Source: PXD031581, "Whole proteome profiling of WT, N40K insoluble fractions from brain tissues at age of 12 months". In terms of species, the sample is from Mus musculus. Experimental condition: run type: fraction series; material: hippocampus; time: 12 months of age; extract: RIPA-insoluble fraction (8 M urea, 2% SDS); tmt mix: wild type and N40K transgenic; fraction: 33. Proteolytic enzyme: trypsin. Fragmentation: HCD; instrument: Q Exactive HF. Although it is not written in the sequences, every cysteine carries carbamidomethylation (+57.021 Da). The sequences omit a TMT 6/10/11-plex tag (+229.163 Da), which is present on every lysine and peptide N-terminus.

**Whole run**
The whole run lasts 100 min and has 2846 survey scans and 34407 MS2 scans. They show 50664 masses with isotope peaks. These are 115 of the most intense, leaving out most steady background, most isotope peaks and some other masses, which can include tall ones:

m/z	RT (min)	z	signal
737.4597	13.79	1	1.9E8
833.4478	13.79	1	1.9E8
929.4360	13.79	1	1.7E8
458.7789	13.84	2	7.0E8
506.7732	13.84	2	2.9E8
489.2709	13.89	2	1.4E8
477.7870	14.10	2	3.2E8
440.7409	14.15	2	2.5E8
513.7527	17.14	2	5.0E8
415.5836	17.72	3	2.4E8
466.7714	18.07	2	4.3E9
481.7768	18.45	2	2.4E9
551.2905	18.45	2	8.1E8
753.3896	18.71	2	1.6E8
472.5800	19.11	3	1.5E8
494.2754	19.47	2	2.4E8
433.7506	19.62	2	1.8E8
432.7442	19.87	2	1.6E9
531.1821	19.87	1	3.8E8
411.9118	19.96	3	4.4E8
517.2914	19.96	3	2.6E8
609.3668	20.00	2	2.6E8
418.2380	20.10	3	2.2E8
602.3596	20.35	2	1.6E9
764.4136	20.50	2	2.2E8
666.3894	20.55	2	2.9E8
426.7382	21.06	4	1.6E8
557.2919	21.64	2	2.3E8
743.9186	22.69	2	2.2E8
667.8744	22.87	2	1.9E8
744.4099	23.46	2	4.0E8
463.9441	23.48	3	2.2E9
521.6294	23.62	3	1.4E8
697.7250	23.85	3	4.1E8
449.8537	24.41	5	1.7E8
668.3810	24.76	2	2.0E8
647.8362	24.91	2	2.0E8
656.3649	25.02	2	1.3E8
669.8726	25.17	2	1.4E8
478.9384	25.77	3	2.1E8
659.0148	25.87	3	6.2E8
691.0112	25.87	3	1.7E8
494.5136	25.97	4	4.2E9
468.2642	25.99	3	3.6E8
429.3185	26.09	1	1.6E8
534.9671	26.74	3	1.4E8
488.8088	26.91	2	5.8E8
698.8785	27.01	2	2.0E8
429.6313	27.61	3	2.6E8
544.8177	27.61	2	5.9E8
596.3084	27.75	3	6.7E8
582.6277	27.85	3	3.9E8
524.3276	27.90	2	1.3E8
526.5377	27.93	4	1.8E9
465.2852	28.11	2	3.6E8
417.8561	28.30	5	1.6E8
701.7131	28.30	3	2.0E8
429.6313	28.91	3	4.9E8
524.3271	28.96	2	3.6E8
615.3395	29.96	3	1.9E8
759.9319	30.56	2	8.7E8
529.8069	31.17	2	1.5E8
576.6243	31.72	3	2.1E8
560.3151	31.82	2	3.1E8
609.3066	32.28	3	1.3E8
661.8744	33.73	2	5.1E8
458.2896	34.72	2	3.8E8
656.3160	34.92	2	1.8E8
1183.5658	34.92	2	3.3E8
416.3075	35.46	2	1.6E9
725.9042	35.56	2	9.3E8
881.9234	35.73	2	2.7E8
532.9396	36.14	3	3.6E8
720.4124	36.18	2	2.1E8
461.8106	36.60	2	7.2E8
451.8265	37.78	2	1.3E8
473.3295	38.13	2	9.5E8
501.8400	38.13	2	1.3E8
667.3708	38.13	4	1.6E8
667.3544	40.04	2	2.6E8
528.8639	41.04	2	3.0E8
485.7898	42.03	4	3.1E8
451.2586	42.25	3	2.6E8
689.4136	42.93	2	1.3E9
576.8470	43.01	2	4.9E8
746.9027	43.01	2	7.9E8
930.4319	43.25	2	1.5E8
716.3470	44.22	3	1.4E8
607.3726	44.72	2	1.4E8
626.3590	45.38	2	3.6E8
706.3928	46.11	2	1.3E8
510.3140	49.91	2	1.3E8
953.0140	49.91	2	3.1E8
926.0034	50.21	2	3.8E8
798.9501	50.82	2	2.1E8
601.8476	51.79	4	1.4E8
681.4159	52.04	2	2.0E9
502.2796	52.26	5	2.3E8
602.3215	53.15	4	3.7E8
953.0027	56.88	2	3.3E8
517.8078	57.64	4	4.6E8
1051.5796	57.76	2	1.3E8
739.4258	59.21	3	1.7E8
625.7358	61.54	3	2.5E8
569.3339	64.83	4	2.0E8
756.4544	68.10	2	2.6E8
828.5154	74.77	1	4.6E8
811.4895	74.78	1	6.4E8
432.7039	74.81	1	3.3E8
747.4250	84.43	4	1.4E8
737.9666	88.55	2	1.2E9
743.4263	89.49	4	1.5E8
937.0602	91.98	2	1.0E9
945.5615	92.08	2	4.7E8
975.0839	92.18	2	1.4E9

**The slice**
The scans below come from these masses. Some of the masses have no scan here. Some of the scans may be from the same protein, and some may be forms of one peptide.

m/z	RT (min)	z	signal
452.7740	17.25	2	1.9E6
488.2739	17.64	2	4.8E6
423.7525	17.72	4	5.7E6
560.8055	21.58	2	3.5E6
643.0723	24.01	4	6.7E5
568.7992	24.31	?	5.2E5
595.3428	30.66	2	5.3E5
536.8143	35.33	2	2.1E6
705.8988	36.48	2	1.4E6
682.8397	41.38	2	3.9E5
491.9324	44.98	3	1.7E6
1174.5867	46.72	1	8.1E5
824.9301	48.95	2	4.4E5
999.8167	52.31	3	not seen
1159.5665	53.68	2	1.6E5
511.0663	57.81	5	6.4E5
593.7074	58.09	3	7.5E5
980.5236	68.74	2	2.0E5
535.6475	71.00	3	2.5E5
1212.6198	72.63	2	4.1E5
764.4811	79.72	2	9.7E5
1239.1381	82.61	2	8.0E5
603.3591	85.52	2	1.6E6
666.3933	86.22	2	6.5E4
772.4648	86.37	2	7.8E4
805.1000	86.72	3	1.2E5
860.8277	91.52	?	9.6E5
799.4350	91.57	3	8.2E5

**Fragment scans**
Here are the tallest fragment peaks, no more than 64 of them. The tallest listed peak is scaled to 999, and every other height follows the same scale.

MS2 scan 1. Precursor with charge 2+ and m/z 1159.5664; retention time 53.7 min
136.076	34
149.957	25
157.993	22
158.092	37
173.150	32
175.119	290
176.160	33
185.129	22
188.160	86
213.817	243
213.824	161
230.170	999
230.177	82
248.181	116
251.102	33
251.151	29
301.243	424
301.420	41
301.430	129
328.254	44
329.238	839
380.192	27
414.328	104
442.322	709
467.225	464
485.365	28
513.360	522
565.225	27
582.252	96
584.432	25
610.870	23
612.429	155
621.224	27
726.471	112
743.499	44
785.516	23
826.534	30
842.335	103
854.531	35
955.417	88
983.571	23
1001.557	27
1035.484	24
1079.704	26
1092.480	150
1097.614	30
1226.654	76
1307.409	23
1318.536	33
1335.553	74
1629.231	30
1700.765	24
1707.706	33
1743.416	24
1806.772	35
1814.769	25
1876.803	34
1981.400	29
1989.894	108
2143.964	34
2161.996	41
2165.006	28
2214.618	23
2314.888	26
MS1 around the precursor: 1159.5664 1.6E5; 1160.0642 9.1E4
Peptide call: VLAVNQENEHLMEDYER
How sure: 99%
Runners-up: nothing close
Interpreted peaks: imm. Y at 136.076; y1-17 at 158.092; y1 at 175.119; internal LA at 185.129; whole tag at 230.170; internal HL at 251.151; a1 at 301.243; b1 at 329.238; internal EHL at 380.192; a2 at 414.328; b2 at 442.322; y3 at 467.225; a3 at 485.365; b3 at 513.360; y4-17 at 565.225; y4 at 582.252; a4 at 584.432; b4 at 612.429; b5 at 726.471; a6 at 826.534; y6 at 842.335; b6 at 854.531; y7 at 955.417; b7 at 983.571; y8 at 1092.480; b8 at 1097.614; b9 at 1226.654; y10-17 at 1318.536; y10 at 1335.553; y15 at 1876.803; y16 at 1989.894

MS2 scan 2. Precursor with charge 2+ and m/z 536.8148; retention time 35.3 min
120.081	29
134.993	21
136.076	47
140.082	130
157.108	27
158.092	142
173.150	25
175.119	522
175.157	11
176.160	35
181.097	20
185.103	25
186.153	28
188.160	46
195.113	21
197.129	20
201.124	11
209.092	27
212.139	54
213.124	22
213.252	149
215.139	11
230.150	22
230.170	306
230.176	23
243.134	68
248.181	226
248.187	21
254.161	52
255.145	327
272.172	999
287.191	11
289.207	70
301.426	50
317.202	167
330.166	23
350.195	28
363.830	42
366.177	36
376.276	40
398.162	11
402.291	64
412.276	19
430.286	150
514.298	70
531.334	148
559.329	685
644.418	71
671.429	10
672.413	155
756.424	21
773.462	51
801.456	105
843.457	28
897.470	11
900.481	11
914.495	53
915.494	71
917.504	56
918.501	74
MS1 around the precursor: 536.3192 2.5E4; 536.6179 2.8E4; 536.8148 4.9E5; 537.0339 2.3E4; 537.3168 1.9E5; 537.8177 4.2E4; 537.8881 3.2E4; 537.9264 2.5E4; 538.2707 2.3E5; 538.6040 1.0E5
Peptide call: SLEIEPR
How sure: 60%
Runners-up: SLELEPR - 40%
The I/L forms fit the peaks equally well.
Interpreted peaks for the first candidate: y1-18 at 157.108; y1-17 at 158.092; y1 at 175.119; internal LE-28 at 215.139; whole tag at 230.170; internal LE at 243.134; y2-18 at 254.161; y2-17 at 255.145; y2 at 272.172; a1 at 289.207; b1 at 317.202; a2 at 402.291; b2-18 at 412.276; b2 at 430.286; y4 at 514.298; a3 at 531.334; b3 at 559.329; a4 at 644.418; b4 at 672.413; y6 at 756.424; a5 at 773.462; b5 at 801.456

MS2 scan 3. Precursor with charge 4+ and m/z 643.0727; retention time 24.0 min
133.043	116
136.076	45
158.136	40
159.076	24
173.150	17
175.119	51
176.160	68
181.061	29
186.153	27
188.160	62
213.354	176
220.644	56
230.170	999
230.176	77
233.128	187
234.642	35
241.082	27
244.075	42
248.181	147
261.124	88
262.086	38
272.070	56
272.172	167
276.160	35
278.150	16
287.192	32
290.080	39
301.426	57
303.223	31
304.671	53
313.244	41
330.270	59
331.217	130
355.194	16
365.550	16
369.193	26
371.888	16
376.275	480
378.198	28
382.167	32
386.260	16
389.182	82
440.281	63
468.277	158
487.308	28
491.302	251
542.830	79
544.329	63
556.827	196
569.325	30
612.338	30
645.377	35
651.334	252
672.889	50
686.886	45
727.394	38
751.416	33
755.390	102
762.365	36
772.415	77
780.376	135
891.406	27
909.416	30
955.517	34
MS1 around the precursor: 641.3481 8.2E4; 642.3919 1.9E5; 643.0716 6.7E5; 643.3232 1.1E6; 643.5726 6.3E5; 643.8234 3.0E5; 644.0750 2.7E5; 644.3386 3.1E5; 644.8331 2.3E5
Peptide call: THTGEKPYQCEECDK
How sure: 99%
Runners-up: nothing close
Interpreted peaks: imm. C(cam) at 133.043; imm. Y at 136.076; whole tag at 230.170; b2(2+) at 234.642; b3-18(2+) at 276.160; a1 at 303.223; b4-18(2+) at 304.671; b1 at 331.217; b5-18(2+) at 369.193; y1 at 376.275; b5(2+) at 378.198; internal PYQ at 389.182; a2 at 440.281; b2 at 468.277; y2 at 491.302; internal GEK at 544.329; b6(2+) at 556.827; b3 at 569.325; internal TGEK at 645.377; y3 at 651.334; b8(2+) at 686.886; a5 at 727.394; b5 at 755.390; y4-18 at 762.365; y4 at 780.376; y5-18 at 891.406; y5 at 909.416

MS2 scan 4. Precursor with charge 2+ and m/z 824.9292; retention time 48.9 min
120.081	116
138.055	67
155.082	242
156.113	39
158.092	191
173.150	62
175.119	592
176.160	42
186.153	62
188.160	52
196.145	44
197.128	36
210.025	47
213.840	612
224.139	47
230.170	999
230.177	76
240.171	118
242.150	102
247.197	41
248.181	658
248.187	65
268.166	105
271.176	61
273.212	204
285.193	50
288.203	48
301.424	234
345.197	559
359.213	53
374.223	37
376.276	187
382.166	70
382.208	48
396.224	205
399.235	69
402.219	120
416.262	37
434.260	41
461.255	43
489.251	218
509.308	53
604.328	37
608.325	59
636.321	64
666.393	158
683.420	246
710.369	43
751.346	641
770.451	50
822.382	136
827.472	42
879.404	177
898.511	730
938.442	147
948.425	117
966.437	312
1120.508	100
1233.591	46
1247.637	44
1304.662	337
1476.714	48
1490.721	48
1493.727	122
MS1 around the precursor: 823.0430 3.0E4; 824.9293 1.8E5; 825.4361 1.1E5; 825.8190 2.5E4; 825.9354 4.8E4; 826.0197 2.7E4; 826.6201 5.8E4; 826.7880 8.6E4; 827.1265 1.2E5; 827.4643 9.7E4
Peptide call: DGSFDAGSPGLQLR
How sure: 99%
Runners-up: nothing close
Interpreted peaks: imm. F at 120.081; internal PG at 155.082; y1-17 at 158.092; y1 at 175.119; whole tag at 230.170; internal LQ at 242.150; internal PGL at 268.166; y2-17 at 271.176; y2 at 288.203; b1 at 345.197; a2 at 374.223; internal PGLQ at 396.224; y3-17 at 399.235; b2 at 402.219; y3 at 416.262; a3 at 461.255; b3 at 489.251; internal PGLQL at 509.308; a4 at 608.325; b4 at 636.321; y6-17 at 666.393; y6 at 683.420; b5 at 751.346; y7 at 770.451; b6 at 822.382; y8 at 827.472; b7 at 879.404; y9 at 898.511; a8 at 938.442; b8-18 at 948.425; b8 at 966.437; b10 at 1120.508; b11 at 1233.591; y12 at 1247.637; y13 at 1304.662

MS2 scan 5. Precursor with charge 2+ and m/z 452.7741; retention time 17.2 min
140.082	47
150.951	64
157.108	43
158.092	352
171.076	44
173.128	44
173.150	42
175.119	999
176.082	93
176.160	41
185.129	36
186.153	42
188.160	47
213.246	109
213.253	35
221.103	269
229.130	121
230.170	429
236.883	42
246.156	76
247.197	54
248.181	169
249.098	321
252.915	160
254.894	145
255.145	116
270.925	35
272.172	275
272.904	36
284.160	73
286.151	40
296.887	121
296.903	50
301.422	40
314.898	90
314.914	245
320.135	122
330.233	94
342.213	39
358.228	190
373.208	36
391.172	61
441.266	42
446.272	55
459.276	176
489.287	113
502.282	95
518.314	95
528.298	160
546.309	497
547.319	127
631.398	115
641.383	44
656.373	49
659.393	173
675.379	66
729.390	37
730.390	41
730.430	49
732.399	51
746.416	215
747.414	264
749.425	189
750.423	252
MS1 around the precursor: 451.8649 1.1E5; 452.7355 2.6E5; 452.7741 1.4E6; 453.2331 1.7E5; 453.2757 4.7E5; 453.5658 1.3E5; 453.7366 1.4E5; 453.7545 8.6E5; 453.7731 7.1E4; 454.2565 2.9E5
Peptide call: ATGVTAR
How sure: 65%
Runners-up: AGTVTAR - 15%
The peaks leave doubt about the order of one residue pair.
Interpreted peaks for the first candidate: y1-18 at 157.108; y1-17 at 158.092; y1 at 175.119; y2-17 at 229.130; whole tag at 230.170; y2 at 246.156; b3-18 at 441.266; y4 at 446.272; b3 at 459.276; a5 at 631.398; b5-18 at 641.383; b5 at 659.393; b6 at 730.430

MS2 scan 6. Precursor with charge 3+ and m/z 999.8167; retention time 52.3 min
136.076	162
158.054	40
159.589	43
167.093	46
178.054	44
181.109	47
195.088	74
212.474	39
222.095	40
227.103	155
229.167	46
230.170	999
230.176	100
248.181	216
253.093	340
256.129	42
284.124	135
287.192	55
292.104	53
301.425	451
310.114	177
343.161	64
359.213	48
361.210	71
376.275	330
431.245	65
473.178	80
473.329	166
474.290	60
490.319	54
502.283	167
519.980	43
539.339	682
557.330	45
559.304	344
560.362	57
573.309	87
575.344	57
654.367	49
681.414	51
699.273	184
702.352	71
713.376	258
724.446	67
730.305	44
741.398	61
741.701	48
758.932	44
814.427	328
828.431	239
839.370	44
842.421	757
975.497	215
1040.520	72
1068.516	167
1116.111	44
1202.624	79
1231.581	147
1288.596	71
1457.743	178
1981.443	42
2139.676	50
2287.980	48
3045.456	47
Peptide call: GGSAGPGEPEYGHDPASGGIFSSDYK
How sure: 99%
Runners-up: nothing close
Interpreted peaks: imm. Y at 136.076; internal GH-28 at 167.093; internal GH at 195.088; internal EP at 227.103; whole tag at 230.170; internal HD at 253.093; internal PAS at 256.129; internal PGE at 284.124; b1 at 287.192; internal GHD at 310.114; y1 at 376.275; b3 at 431.245; internal YGHD at 473.178; a4 at 474.290; b4 at 502.283; y2 at 539.339; b5 at 559.304; y8(2+) at 573.309; y3 at 654.367; internal PEYGHD at 699.273; b7 at 713.376; y4 at 741.398; a8 at 814.427; y5 at 828.431; b8 at 842.421; y6 at 975.497; a10 at 1040.520; b10 at 1068.516; y9 at 1202.624; b11 at 1231.581; b12 at 1288.596; y12 at 1457.743

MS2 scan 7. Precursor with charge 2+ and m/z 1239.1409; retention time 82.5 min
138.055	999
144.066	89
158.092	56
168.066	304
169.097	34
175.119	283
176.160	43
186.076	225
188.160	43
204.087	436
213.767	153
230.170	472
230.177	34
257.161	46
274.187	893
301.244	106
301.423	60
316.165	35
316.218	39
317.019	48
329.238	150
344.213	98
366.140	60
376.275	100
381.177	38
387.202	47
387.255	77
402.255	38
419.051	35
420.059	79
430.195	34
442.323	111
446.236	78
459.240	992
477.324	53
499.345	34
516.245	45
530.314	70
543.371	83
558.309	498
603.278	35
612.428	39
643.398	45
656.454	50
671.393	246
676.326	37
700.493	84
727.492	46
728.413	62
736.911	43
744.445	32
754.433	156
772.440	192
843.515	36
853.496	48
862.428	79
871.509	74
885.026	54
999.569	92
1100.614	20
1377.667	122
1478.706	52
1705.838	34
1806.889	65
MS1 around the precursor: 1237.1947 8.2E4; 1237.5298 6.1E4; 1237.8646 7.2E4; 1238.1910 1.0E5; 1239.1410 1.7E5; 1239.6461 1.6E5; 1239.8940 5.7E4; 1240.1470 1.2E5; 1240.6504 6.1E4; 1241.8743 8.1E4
Peptide call: NDVITVQTPAFAESVTEGDVR
How sure: 99%
Runners-up: nothing close
Interpreted peaks: y1-17 at 158.092; internal PA at 169.097; y1 at 175.119; whole tag at 230.170; y2-17 at 257.161; y2 at 274.187; internal PAF at 316.165; a1 at 316.218; b1 at 344.213; internal PAFA at 387.202; y4 at 446.236; b2 at 459.240; internal PAFAE at 516.245; a3 at 530.314; b3 at 558.309; internal PAFAES at 603.278; a4 at 643.398; b4 at 671.393; y6 at 676.326; a5 at 744.445; b5-18 at 754.433; b5 at 772.440; a6 at 843.515; b6-18 at 853.496; y8 at 862.428; b6 at 871.509; b7 at 999.569; b8 at 1100.614; y13 at 1377.667; y14 at 1478.706; y16 at 1705.838; y17 at 1806.889

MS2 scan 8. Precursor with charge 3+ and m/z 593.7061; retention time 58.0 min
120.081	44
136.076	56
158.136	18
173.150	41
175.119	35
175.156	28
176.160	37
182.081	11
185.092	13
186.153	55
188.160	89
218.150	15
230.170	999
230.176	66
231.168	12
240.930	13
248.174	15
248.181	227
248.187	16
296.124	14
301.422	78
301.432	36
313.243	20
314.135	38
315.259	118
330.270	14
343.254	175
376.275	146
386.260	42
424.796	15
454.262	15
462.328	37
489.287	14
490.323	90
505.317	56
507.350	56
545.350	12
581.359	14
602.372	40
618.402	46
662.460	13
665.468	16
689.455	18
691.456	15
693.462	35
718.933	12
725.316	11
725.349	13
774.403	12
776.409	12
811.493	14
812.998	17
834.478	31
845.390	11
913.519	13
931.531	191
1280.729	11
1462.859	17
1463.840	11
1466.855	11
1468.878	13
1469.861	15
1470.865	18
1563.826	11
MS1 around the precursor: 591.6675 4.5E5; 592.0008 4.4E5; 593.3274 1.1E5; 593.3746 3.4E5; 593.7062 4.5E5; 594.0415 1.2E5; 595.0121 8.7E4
Peptide call: LFKPSEIEK isolated at M+1
How sure: 99%
Runners-up: nothing close
Interpreted peaks: imm. F at 120.081; whole tag at 230.170; internal PSE-18 at 296.124; internal PSE at 314.135; a1 at 315.259; b1 at 343.254; y1 at 376.275; a2 at 462.328; b2 at 490.323; y2 at 505.317; y3 at 618.402; y5 at 834.478; y6-18 at 913.519; y6 at 931.531

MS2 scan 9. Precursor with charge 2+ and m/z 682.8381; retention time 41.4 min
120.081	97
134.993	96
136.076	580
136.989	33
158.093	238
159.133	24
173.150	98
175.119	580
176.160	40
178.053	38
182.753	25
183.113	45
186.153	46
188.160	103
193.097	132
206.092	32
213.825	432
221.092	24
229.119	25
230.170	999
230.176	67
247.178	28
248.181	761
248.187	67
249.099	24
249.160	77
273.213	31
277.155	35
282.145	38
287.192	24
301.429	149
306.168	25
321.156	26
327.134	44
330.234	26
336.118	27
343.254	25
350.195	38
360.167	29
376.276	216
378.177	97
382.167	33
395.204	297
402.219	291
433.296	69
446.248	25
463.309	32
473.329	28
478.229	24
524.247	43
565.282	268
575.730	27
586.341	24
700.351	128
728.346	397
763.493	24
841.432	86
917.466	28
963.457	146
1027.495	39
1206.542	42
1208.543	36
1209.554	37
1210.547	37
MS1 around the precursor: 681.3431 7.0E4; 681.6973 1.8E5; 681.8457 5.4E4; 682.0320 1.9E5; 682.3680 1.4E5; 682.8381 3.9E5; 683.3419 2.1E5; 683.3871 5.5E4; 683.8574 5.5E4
Peptide call: GDYYLEGYR
How sure: 99%
Runners-up: nothing close
Interpreted peaks: imm. Y at 136.076; y1-17 at 158.093; y1 at 175.119; internal GY-28 at 193.097; internal GY at 221.092; whole tag at 230.170; internal YL-28 at 249.160; internal YL at 277.155; b1 at 287.192; y2-17 at 321.156; internal YY at 327.134; y3-17 at 378.177; y3 at 395.204; b2 at 402.219; y4 at 524.247; b3 at 565.282; a4 at 700.351; b4 at 728.346; b5 at 841.432; y7 at 963.457; b7 at 1027.495

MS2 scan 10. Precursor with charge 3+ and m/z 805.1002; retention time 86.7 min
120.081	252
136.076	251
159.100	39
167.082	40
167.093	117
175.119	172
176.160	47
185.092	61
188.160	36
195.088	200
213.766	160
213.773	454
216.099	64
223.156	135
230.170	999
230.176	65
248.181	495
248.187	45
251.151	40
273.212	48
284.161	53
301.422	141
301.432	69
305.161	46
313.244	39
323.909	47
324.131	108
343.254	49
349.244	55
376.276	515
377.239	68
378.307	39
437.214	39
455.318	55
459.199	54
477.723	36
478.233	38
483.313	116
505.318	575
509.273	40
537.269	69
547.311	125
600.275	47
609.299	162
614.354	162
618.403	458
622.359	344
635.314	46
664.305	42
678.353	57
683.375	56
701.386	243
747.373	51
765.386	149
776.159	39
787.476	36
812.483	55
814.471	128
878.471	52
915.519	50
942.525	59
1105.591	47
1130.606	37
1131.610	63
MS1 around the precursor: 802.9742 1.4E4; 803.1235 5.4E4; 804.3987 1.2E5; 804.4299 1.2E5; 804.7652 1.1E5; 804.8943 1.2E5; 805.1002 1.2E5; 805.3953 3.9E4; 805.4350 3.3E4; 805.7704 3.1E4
Peptide call: M(+15.99)GLMSLTTNLYEGHIEK isolated at M+2
How sure: 98%
Runners-up: nothing close
Interpreted peaks: imm. Y at 136.076; whole tag at 230.170; internal EGH at 324.131; y1 at 376.276; internal EGHI at 437.214; b3-64 at 483.313; y2 at 505.318; b3 at 547.311; b4-64 at 614.354; y3 at 618.403; b4 at 678.353; b5-64 at 701.386; b5-18 at 747.373; b5 at 765.386; y5 at 812.483; b6-64 at 814.471; b6 at 878.471; b7-64 at 915.519; b9-64 at 1130.606; b9-64 13C at 1131.610

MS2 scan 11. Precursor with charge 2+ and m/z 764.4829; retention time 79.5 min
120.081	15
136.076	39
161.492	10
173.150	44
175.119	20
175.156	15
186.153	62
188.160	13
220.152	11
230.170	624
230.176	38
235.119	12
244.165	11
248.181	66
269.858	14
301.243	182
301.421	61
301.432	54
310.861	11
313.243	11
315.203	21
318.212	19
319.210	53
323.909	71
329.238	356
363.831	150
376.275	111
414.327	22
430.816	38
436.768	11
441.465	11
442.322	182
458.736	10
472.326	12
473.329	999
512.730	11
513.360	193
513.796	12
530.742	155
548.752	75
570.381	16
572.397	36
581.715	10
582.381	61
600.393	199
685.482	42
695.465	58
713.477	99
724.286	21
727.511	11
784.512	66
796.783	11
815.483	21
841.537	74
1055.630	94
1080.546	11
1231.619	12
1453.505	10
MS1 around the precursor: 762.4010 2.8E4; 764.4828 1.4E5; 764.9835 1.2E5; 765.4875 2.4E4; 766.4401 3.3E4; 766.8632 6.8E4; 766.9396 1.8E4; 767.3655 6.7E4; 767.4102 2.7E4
Peptide call: VLASLAGVDPK
How sure: 99%
Runners-up: nothing close
Interpreted peaks: whole tag at 230.170; a1 at 301.243; b1 at 329.238; y1 at 376.275; a2 at 414.327; b2 at 442.322; y2 at 473.329; b3 at 513.360; a4 at 572.397; b4-18 at 582.381; b4 at 600.393; a5 at 685.482; b5-18 at 695.465; b5 at 713.477; b6 at 784.512; y6 at 815.483; b7 at 841.537; b9 at 1055.630

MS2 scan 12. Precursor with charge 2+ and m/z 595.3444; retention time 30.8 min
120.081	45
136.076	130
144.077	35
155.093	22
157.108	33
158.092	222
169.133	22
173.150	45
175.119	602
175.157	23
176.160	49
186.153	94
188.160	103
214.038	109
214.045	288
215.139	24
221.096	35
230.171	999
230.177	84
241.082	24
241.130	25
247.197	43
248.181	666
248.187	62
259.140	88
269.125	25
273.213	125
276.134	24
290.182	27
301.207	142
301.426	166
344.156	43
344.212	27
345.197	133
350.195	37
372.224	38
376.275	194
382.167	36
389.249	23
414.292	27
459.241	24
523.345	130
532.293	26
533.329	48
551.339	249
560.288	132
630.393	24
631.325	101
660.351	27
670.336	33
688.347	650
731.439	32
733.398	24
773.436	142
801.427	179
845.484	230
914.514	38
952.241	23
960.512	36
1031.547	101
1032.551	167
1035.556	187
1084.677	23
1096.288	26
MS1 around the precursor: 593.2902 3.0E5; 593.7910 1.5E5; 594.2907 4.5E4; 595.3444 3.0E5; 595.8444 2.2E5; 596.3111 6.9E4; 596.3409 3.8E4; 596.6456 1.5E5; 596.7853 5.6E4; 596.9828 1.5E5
Peptide call: DNTAGILTR
How sure: 99%
Runners-up: nothing close
Interpreted peaks: y1-18 at 157.108; y1-17 at 158.092; y1 at 175.119; whole tag at 230.171; y2-17 at 259.140; internal NTAG at 344.156; b1 at 345.197; y3-17 at 372.224; y3 at 389.249; b2 at 459.241; a3 at 532.293; b3 at 560.288; y6 at 630.393; b4 at 631.325; a5 at 660.351; b5-18 at 670.336; b5 at 688.347; y7 at 731.439; a6 at 773.436; b6 at 801.427; y8 at 845.484; b7 at 914.514

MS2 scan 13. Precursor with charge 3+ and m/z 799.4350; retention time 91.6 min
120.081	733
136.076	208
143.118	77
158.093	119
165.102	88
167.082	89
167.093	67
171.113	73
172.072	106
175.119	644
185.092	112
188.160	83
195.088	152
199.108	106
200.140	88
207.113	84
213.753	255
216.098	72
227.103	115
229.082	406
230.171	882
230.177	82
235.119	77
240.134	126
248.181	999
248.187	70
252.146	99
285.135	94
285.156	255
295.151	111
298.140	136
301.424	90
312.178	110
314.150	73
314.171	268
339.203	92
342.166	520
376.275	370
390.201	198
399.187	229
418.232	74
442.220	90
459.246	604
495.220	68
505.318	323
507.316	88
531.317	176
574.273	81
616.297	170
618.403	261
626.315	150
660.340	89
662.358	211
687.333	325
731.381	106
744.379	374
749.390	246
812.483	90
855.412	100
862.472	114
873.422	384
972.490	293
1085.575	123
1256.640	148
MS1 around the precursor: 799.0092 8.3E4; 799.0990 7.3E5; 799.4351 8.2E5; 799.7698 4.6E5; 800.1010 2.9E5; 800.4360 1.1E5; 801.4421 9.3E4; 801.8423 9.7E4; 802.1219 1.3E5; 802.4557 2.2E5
Peptide call: MGLMSLTTNLYEGHIEK isolated at M+1
How sure: 98%
Runners-up: nothing close
Interpreted peaks: imm. Y at 136.076; whole tag at 230.171; y1 at 376.275; b2 at 418.232; y2 at 505.318; b3 at 531.317; y3 at 618.403; b4 at 662.358; b5-18 at 731.381; b5 at 749.390; y5 at 812.483; b6 at 862.472

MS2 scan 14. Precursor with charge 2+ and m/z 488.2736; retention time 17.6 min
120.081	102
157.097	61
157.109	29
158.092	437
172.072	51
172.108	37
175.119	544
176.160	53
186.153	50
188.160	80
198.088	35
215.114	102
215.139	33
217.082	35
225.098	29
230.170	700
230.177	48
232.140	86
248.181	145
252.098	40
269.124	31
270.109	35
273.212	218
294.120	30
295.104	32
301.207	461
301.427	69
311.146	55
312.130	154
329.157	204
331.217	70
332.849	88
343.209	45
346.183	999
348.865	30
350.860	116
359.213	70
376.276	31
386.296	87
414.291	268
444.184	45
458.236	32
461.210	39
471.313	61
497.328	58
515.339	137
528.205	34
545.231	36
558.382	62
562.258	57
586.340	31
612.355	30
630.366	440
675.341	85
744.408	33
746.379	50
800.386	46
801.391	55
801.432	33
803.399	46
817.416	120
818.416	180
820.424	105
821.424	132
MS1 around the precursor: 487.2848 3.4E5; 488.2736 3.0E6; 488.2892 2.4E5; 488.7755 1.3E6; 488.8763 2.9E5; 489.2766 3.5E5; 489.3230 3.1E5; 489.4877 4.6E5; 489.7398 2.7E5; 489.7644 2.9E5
Peptide call: ALTDNGR
How sure: 99%
Runners-up: nothing close
Interpreted peaks: y1-18 at 157.109; y1-17 at 158.092; internal NG at 172.072; y1 at 175.119; y2-17 at 215.114; internal LT at 215.139; internal TD at 217.082; whole tag at 230.170; y2 at 232.140; a1 at 273.212; b1 at 301.207; y3-17 at 329.157; y3 at 346.183; a2 at 386.296; b2 at 414.291; y4-17 at 444.184; y4 at 461.210; b3-18 at 497.328; b3 at 515.339; y5-17 at 545.231; y5 at 562.258; b4-18 at 612.355; b4 at 630.366; y6 at 675.341; b5 at 744.408; b6 at 801.432

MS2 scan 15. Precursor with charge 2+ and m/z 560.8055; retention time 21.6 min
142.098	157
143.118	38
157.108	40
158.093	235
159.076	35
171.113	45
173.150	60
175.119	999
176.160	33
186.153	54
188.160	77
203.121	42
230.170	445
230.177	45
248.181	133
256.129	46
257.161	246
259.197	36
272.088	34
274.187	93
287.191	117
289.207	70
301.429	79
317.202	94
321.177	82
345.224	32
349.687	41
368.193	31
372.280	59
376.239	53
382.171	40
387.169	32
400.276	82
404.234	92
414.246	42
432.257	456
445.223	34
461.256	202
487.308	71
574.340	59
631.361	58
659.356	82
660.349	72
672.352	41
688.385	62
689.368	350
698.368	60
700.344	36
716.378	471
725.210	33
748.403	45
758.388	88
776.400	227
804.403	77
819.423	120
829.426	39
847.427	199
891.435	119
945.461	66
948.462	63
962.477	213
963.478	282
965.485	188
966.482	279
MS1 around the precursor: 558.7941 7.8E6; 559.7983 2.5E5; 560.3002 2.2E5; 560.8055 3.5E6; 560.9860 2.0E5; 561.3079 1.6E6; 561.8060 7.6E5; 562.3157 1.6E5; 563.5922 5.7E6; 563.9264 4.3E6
Peptide call: SSGPTGMVR
How sure: 99%
Runners-up: nothing close
Interpreted peaks: y1-18 at 157.108; y1-17 at 158.093; y1 at 175.119; whole tag at 230.170; internal GPT at 256.129; y2-17 at 257.161; y2 at 274.187; a1 at 289.207; b1 at 317.202; a2 at 376.239; internal PTGM at 387.169; b2 at 404.234; y4-17 at 445.223; b3 at 461.256; a5 at 631.361; b5 at 659.356; y6 at 660.349; a6 at 688.385; b6-18 at 698.368; y7-17 at 700.344; b6 at 716.378; y8 at 804.403

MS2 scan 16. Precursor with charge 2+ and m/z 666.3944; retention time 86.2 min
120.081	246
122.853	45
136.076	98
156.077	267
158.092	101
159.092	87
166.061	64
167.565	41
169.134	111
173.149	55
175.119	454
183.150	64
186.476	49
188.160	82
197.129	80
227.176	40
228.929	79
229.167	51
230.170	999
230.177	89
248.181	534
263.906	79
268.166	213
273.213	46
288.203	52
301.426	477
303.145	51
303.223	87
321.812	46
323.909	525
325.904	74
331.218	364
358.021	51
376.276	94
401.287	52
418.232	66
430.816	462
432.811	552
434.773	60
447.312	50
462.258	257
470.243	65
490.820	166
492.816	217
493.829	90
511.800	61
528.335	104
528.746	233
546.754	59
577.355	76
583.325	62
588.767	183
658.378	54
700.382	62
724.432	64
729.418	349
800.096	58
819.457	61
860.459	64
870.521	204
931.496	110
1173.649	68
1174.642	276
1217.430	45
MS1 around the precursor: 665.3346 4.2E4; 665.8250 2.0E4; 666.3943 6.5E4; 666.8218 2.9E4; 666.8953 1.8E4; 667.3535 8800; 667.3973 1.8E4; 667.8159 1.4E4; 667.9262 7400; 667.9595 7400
Peptide call: TMPVAMALLR
How sure: 99%
Runners-up: nothing close
Interpreted peaks: y1-17 at 158.092; y1 at 175.119; whole tag at 230.170; internal PVA at 268.166; y2 at 288.203; a1 at 303.223; b1 at 331.218; y3 at 401.287; b2 at 462.258; internal PVAMA at 470.243; internal PVAMAL at 583.325; b4 at 658.378; b5 at 729.418; b6 at 860.459; y8 at 870.521; b7 at 931.496

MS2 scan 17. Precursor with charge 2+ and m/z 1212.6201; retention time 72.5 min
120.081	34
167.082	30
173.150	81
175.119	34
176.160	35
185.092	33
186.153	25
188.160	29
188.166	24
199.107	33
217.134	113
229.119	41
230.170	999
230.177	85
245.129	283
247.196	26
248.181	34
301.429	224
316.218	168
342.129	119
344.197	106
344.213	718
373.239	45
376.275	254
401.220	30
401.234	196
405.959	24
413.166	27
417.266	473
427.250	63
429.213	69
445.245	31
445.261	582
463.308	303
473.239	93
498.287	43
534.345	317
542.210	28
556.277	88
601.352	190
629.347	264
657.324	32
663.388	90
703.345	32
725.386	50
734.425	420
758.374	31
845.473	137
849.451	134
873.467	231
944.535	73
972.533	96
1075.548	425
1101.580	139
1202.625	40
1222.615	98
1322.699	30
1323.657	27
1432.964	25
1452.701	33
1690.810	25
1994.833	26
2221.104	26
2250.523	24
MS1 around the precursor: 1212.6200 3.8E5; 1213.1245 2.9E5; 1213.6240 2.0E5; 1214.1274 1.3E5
Peptide call: NTPSPFVETFPEDAEASK
How sure: 99%
Runners-up: nothing close
Interpreted peaks: imm. F at 120.081; internal PS-18 at 167.082; internal PS at 185.092; internal TP at 199.107; internal PF-28 at 217.134; internal VE at 229.119; whole tag at 230.170; internal PF at 245.129; a1 at 316.218; internal PED at 342.129; internal PFV at 344.197; b1 at 344.213; y1 at 376.275; internal PEDA at 413.166; a2 at 417.266; b2-18 at 427.250; internal PSPF at 429.213; b2 at 445.261; y2 at 463.308; internal PFVE at 473.239; y3 at 534.345; internal PEDAE at 542.210; a4 at 601.352; b4 at 629.347; internal PSPFVE at 657.324; y4 at 663.388; y5 at 734.425; a6 at 845.473; y6 at 849.451; b6 at 873.467; a7 at 944.535; b7 at 972.533; y8 at 1075.548; b8 at 1101.580; b9 at 1202.625; y9 at 1222.615; y10 at 1323.657; y11 at 1452.701; b13 at 1690.810

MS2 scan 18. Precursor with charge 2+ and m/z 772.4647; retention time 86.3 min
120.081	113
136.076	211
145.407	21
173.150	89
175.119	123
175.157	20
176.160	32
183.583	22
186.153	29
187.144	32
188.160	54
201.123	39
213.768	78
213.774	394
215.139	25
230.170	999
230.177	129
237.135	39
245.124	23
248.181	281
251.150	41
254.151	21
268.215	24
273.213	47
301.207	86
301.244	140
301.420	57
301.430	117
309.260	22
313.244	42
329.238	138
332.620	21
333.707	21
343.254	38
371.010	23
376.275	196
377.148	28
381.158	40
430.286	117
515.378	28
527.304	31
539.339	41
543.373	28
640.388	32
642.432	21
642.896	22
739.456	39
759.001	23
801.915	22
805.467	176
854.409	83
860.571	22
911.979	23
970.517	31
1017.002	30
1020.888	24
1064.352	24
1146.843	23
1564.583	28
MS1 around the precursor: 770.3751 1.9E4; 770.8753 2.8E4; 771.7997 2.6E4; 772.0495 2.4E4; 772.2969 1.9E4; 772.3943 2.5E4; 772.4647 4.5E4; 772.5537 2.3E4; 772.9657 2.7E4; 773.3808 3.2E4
Peptide call: VTLFDVTYK
How sure: 99%
Runners-up: nothing close
Interpreted peaks: imm. F at 120.081; imm. Y at 136.076; whole tag at 230.170; a1 at 301.244; b1 at 329.238; y1 at 376.275; b2 at 430.286; a3 at 515.378; y2 at 539.339; b3 at 543.373; y3 at 640.388; y4 at 739.456; b5 at 805.467

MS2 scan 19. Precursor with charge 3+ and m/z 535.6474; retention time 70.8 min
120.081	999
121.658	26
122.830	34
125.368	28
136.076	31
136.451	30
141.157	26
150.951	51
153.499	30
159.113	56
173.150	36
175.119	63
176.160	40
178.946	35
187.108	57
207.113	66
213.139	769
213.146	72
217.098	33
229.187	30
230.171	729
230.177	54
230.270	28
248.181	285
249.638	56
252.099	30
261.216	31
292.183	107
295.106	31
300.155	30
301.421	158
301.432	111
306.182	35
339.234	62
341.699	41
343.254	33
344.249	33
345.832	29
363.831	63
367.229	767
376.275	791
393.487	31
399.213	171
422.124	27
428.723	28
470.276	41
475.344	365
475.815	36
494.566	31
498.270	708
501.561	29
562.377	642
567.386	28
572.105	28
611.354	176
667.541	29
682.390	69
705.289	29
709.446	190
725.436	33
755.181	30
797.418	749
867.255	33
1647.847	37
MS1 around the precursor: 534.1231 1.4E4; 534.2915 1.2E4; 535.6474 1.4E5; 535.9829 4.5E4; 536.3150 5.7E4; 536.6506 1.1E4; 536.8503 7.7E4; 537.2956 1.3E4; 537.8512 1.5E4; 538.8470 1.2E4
Peptide call: HMLADVFSVK
How sure: 99%
Runners-up: nothing close
Interpreted peaks: imm. F at 120.081; internal SV-28 at 159.113; internal SV at 187.108; whole tag at 230.171; b2(2+) at 249.638; internal LAD at 300.155; b3(2+) at 306.182; a1 at 339.234; b4(2+) at 341.699; b1 at 367.229; y1 at 376.275; b5(2+) at 399.213; a2 at 470.276; y2 at 475.344; b2 at 498.270; y3 at 562.377; b3 at 611.354; b4 at 682.390; y4 at 709.446; b5 at 797.418

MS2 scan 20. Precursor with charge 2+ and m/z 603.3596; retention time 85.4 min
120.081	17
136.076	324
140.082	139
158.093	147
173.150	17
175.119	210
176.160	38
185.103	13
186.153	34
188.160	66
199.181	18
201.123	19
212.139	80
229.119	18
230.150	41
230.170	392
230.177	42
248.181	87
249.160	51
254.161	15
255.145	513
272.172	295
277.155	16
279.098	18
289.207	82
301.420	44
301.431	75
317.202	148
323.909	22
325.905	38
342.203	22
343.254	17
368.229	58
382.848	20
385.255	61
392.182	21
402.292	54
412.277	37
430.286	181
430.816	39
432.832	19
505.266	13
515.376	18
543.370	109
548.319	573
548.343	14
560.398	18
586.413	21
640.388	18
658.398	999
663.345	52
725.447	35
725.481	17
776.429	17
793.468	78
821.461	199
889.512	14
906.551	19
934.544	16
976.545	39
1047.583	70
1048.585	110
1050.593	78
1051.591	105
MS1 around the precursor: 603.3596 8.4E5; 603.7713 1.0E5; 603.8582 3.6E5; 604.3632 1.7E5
Peptide call: SLLDYLPR
How sure: 99%
Runners-up: nothing close
Interpreted peaks: imm. Y at 136.076; y1-17 at 158.093; y1 at 175.119; internal LD-28 at 201.123; internal LD at 229.119; whole tag at 230.170; internal YL-28 at 249.160; y2-18 at 254.161; y2-17 at 255.145; y2 at 272.172; internal YL at 277.155; internal DY at 279.098; a1 at 289.207; b1 at 317.202; internal LLD at 342.203; y3-17 at 368.229; y3 at 385.255; internal LDY at 392.182; a2 at 402.292; b2-18 at 412.277; b2 at 430.286; internal LLDY at 505.266; a3 at 515.376; b3 at 543.370; y4 at 548.319; b4-18 at 640.388; b4 at 658.398; y5 at 663.345; y6 at 776.429; a5 at 793.468; b5 at 821.461; y7 at 889.512; a6 at 906.551; b6 at 934.544

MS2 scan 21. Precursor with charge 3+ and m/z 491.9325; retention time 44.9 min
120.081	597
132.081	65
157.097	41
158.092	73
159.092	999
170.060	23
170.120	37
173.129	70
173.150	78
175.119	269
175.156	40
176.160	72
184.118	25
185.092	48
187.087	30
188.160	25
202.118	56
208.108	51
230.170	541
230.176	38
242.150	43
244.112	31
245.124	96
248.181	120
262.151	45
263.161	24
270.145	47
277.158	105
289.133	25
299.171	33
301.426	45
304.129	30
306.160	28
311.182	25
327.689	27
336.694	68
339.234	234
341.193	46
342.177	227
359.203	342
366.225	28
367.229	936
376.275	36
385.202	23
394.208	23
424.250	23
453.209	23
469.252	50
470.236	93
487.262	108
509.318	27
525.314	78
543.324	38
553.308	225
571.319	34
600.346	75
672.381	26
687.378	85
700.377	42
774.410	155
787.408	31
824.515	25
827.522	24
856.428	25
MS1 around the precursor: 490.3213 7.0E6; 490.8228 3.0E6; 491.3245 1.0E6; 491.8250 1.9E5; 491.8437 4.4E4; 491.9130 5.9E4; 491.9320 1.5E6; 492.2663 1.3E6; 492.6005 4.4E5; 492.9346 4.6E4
Peptide call: HWFSSLQPSR
How sure: 99%
Runners-up: nothing close
Interpreted peaks: imm. F at 120.081; internal PS-28 at 157.097; y1-17 at 158.092; imm. W at 159.092; y1 at 175.119; b1(2+) at 184.118; internal PS at 185.092; whole tag at 230.170; internal LQ at 242.150; y2-17 at 245.124; y2 at 262.151; b2(2+) at 277.158; a1 at 339.234; y3-18 at 341.193; y3-17 at 342.177; y3 at 359.203; b1 at 367.229; b4-18(2+) at 385.202; b4(2+) at 394.208; y4-18 at 469.252; y4-17 at 470.236; y4 at 487.262; a2 at 525.314; b2 at 553.308; y5 at 600.346; a3 at 672.381; y6 at 687.378; b3 at 700.377; y7 at 774.410; b4 at 787.408; b5-18 at 856.428

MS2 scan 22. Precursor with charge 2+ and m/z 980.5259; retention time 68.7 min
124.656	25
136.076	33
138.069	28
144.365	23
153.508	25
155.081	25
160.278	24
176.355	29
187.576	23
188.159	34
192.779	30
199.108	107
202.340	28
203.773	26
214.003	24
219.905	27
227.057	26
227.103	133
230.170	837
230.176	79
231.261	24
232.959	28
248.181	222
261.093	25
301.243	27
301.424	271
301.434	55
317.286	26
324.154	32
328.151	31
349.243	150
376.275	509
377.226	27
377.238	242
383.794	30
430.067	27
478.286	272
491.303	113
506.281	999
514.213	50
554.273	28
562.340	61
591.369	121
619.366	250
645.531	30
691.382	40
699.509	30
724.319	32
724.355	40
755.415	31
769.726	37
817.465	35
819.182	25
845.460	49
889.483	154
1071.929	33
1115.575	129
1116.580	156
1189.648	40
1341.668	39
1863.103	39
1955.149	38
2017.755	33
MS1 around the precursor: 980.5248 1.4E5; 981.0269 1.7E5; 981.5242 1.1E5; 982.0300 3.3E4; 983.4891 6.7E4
Peptide call: FEIPEPEPTEADK
How sure: 99%
Runners-up: nothing close
Interpreted peaks: internal PT at 199.108; internal PE at 227.103; whole tag at 230.170; internal PEP at 324.154; internal EPT at 328.151; a1 at 349.243; y1 at 376.275; b1 at 377.238; a2 at 478.286; y2 at 491.303; b2 at 506.281; internal PTEAD at 514.213; y3 at 562.340; a3 at 591.369; b3 at 619.366; y4 at 691.382; a5 at 817.465; b5 at 845.460; y6 at 889.483; y8 at 1115.575; y8 13C at 1116.580; y10 at 1341.668

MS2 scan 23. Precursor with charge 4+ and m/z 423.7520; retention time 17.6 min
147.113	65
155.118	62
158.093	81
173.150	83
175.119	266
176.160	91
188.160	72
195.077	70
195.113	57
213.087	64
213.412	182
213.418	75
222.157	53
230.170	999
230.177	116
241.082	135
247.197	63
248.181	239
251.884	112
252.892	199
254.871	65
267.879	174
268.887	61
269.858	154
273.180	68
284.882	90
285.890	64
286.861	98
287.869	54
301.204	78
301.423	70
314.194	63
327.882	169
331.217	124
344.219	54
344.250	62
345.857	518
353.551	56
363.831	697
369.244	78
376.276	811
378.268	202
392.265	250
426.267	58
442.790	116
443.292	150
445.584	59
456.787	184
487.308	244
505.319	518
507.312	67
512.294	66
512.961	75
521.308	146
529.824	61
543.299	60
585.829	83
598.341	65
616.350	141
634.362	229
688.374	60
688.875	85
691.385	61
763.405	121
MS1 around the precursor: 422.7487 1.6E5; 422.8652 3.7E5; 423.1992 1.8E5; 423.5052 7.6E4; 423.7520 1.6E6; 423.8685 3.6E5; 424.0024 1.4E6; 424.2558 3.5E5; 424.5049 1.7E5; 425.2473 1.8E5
Peptide call: RGKEEEEK
How sure: 75%
Runners-up: nothing close
Interpreted peaks: whole tag at 230.170; b5(3+) at 353.551; y1 at 376.276; b3-17(2+) at 392.265; b2-17 at 426.267; b2 at 443.292; b4-17(2+) at 456.787; y2-18 at 487.308; y2 at 505.319; b5-17(2+) at 521.308; b5(2+) at 529.824; b6-17(2+) at 585.829; y3-18 at 616.350; y3 at 634.362; y4 at 763.405

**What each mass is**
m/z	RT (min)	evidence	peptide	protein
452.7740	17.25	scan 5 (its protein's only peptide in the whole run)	ATGVTAR (uncertain)	Fggy, if the peptide is right (rests on one peptide)
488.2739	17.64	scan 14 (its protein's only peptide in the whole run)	ALTDNGR	Tsc2 (rests on one peptide)
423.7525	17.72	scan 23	RGKEEEEK (uncertain)	Amer2, if the peptide is right
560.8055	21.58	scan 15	SSGPTGMVR	Amer2
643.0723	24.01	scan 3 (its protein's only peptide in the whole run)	THTGEKPYQCEECDK	Znf22 (rests on one peptide)
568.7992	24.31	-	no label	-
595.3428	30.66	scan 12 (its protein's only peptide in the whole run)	DNTAGILTR	Cdh6 (rests on one peptide)
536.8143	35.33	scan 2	SLEIEPR (I or L uncertain)	Sos2 (or a close relative)
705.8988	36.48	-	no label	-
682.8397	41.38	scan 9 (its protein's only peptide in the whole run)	GDYYLEGYR	Pcmtd1 (rests on one peptide)
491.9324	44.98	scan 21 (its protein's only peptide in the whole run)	HWFSSLQPSR	Snap47 (rests on one peptide)
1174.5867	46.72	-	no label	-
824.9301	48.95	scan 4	DGSFDAGSPGLQLR	Nphp4
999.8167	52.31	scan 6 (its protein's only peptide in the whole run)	GGSAGPGEPEYGHDPASGGIFSSDYK	Ap3b2 (rests on one peptide)
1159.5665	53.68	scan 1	VLAVNQENEHLMEDYER	Actn4
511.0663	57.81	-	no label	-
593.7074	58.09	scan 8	LFKPSEIEK isolated at M+1	Sos2
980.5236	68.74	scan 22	FEIPEPEPTEADK	Sos2
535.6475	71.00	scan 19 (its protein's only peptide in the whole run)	HMLADVFSVK	Tsnax (rests on one peptide)
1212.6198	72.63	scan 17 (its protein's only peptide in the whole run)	NTPSPFVETFPEDAEASK	Gclc (rests on one peptide)
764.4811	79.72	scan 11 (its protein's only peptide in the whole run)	VLASLAGVDPK	Cep120 (rests on one peptide)
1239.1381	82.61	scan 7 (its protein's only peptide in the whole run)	NDVITVQTPAFAESVTEGDVR	Dlst (rests on one peptide)
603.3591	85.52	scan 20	SLLDYLPR	Sec24c
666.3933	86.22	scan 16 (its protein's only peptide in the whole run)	TMPVAMALLR	Taf2 (rests on one peptide)
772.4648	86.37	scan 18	VTLFDVTYK	Nphp4
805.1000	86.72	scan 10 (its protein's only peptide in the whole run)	M(+15.99)GLMSLTTNLYEGHIEK isolated at M+2	Mast1 (rests on one peptide)
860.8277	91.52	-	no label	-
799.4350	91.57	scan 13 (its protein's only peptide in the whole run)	MGLMSLTTNLYEGHIEK isolated at M+1	Mast1 (rests on one peptide)

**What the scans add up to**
- Scans 2, 8 and 22: 3 peptides of Son of sevenless homolog 2 (Sos2, Q02384). These scans cover residues 235-243, 647-659 and 1012-1018 of its 1333 residues. 1 of the peptides could also come from a close relative.
- Scans 4 and 18: 2 peptides of Nephrocystin-4 (Nphp4, P59240). These scans cover residues 60-68 and 708-721 of its 1425 residues.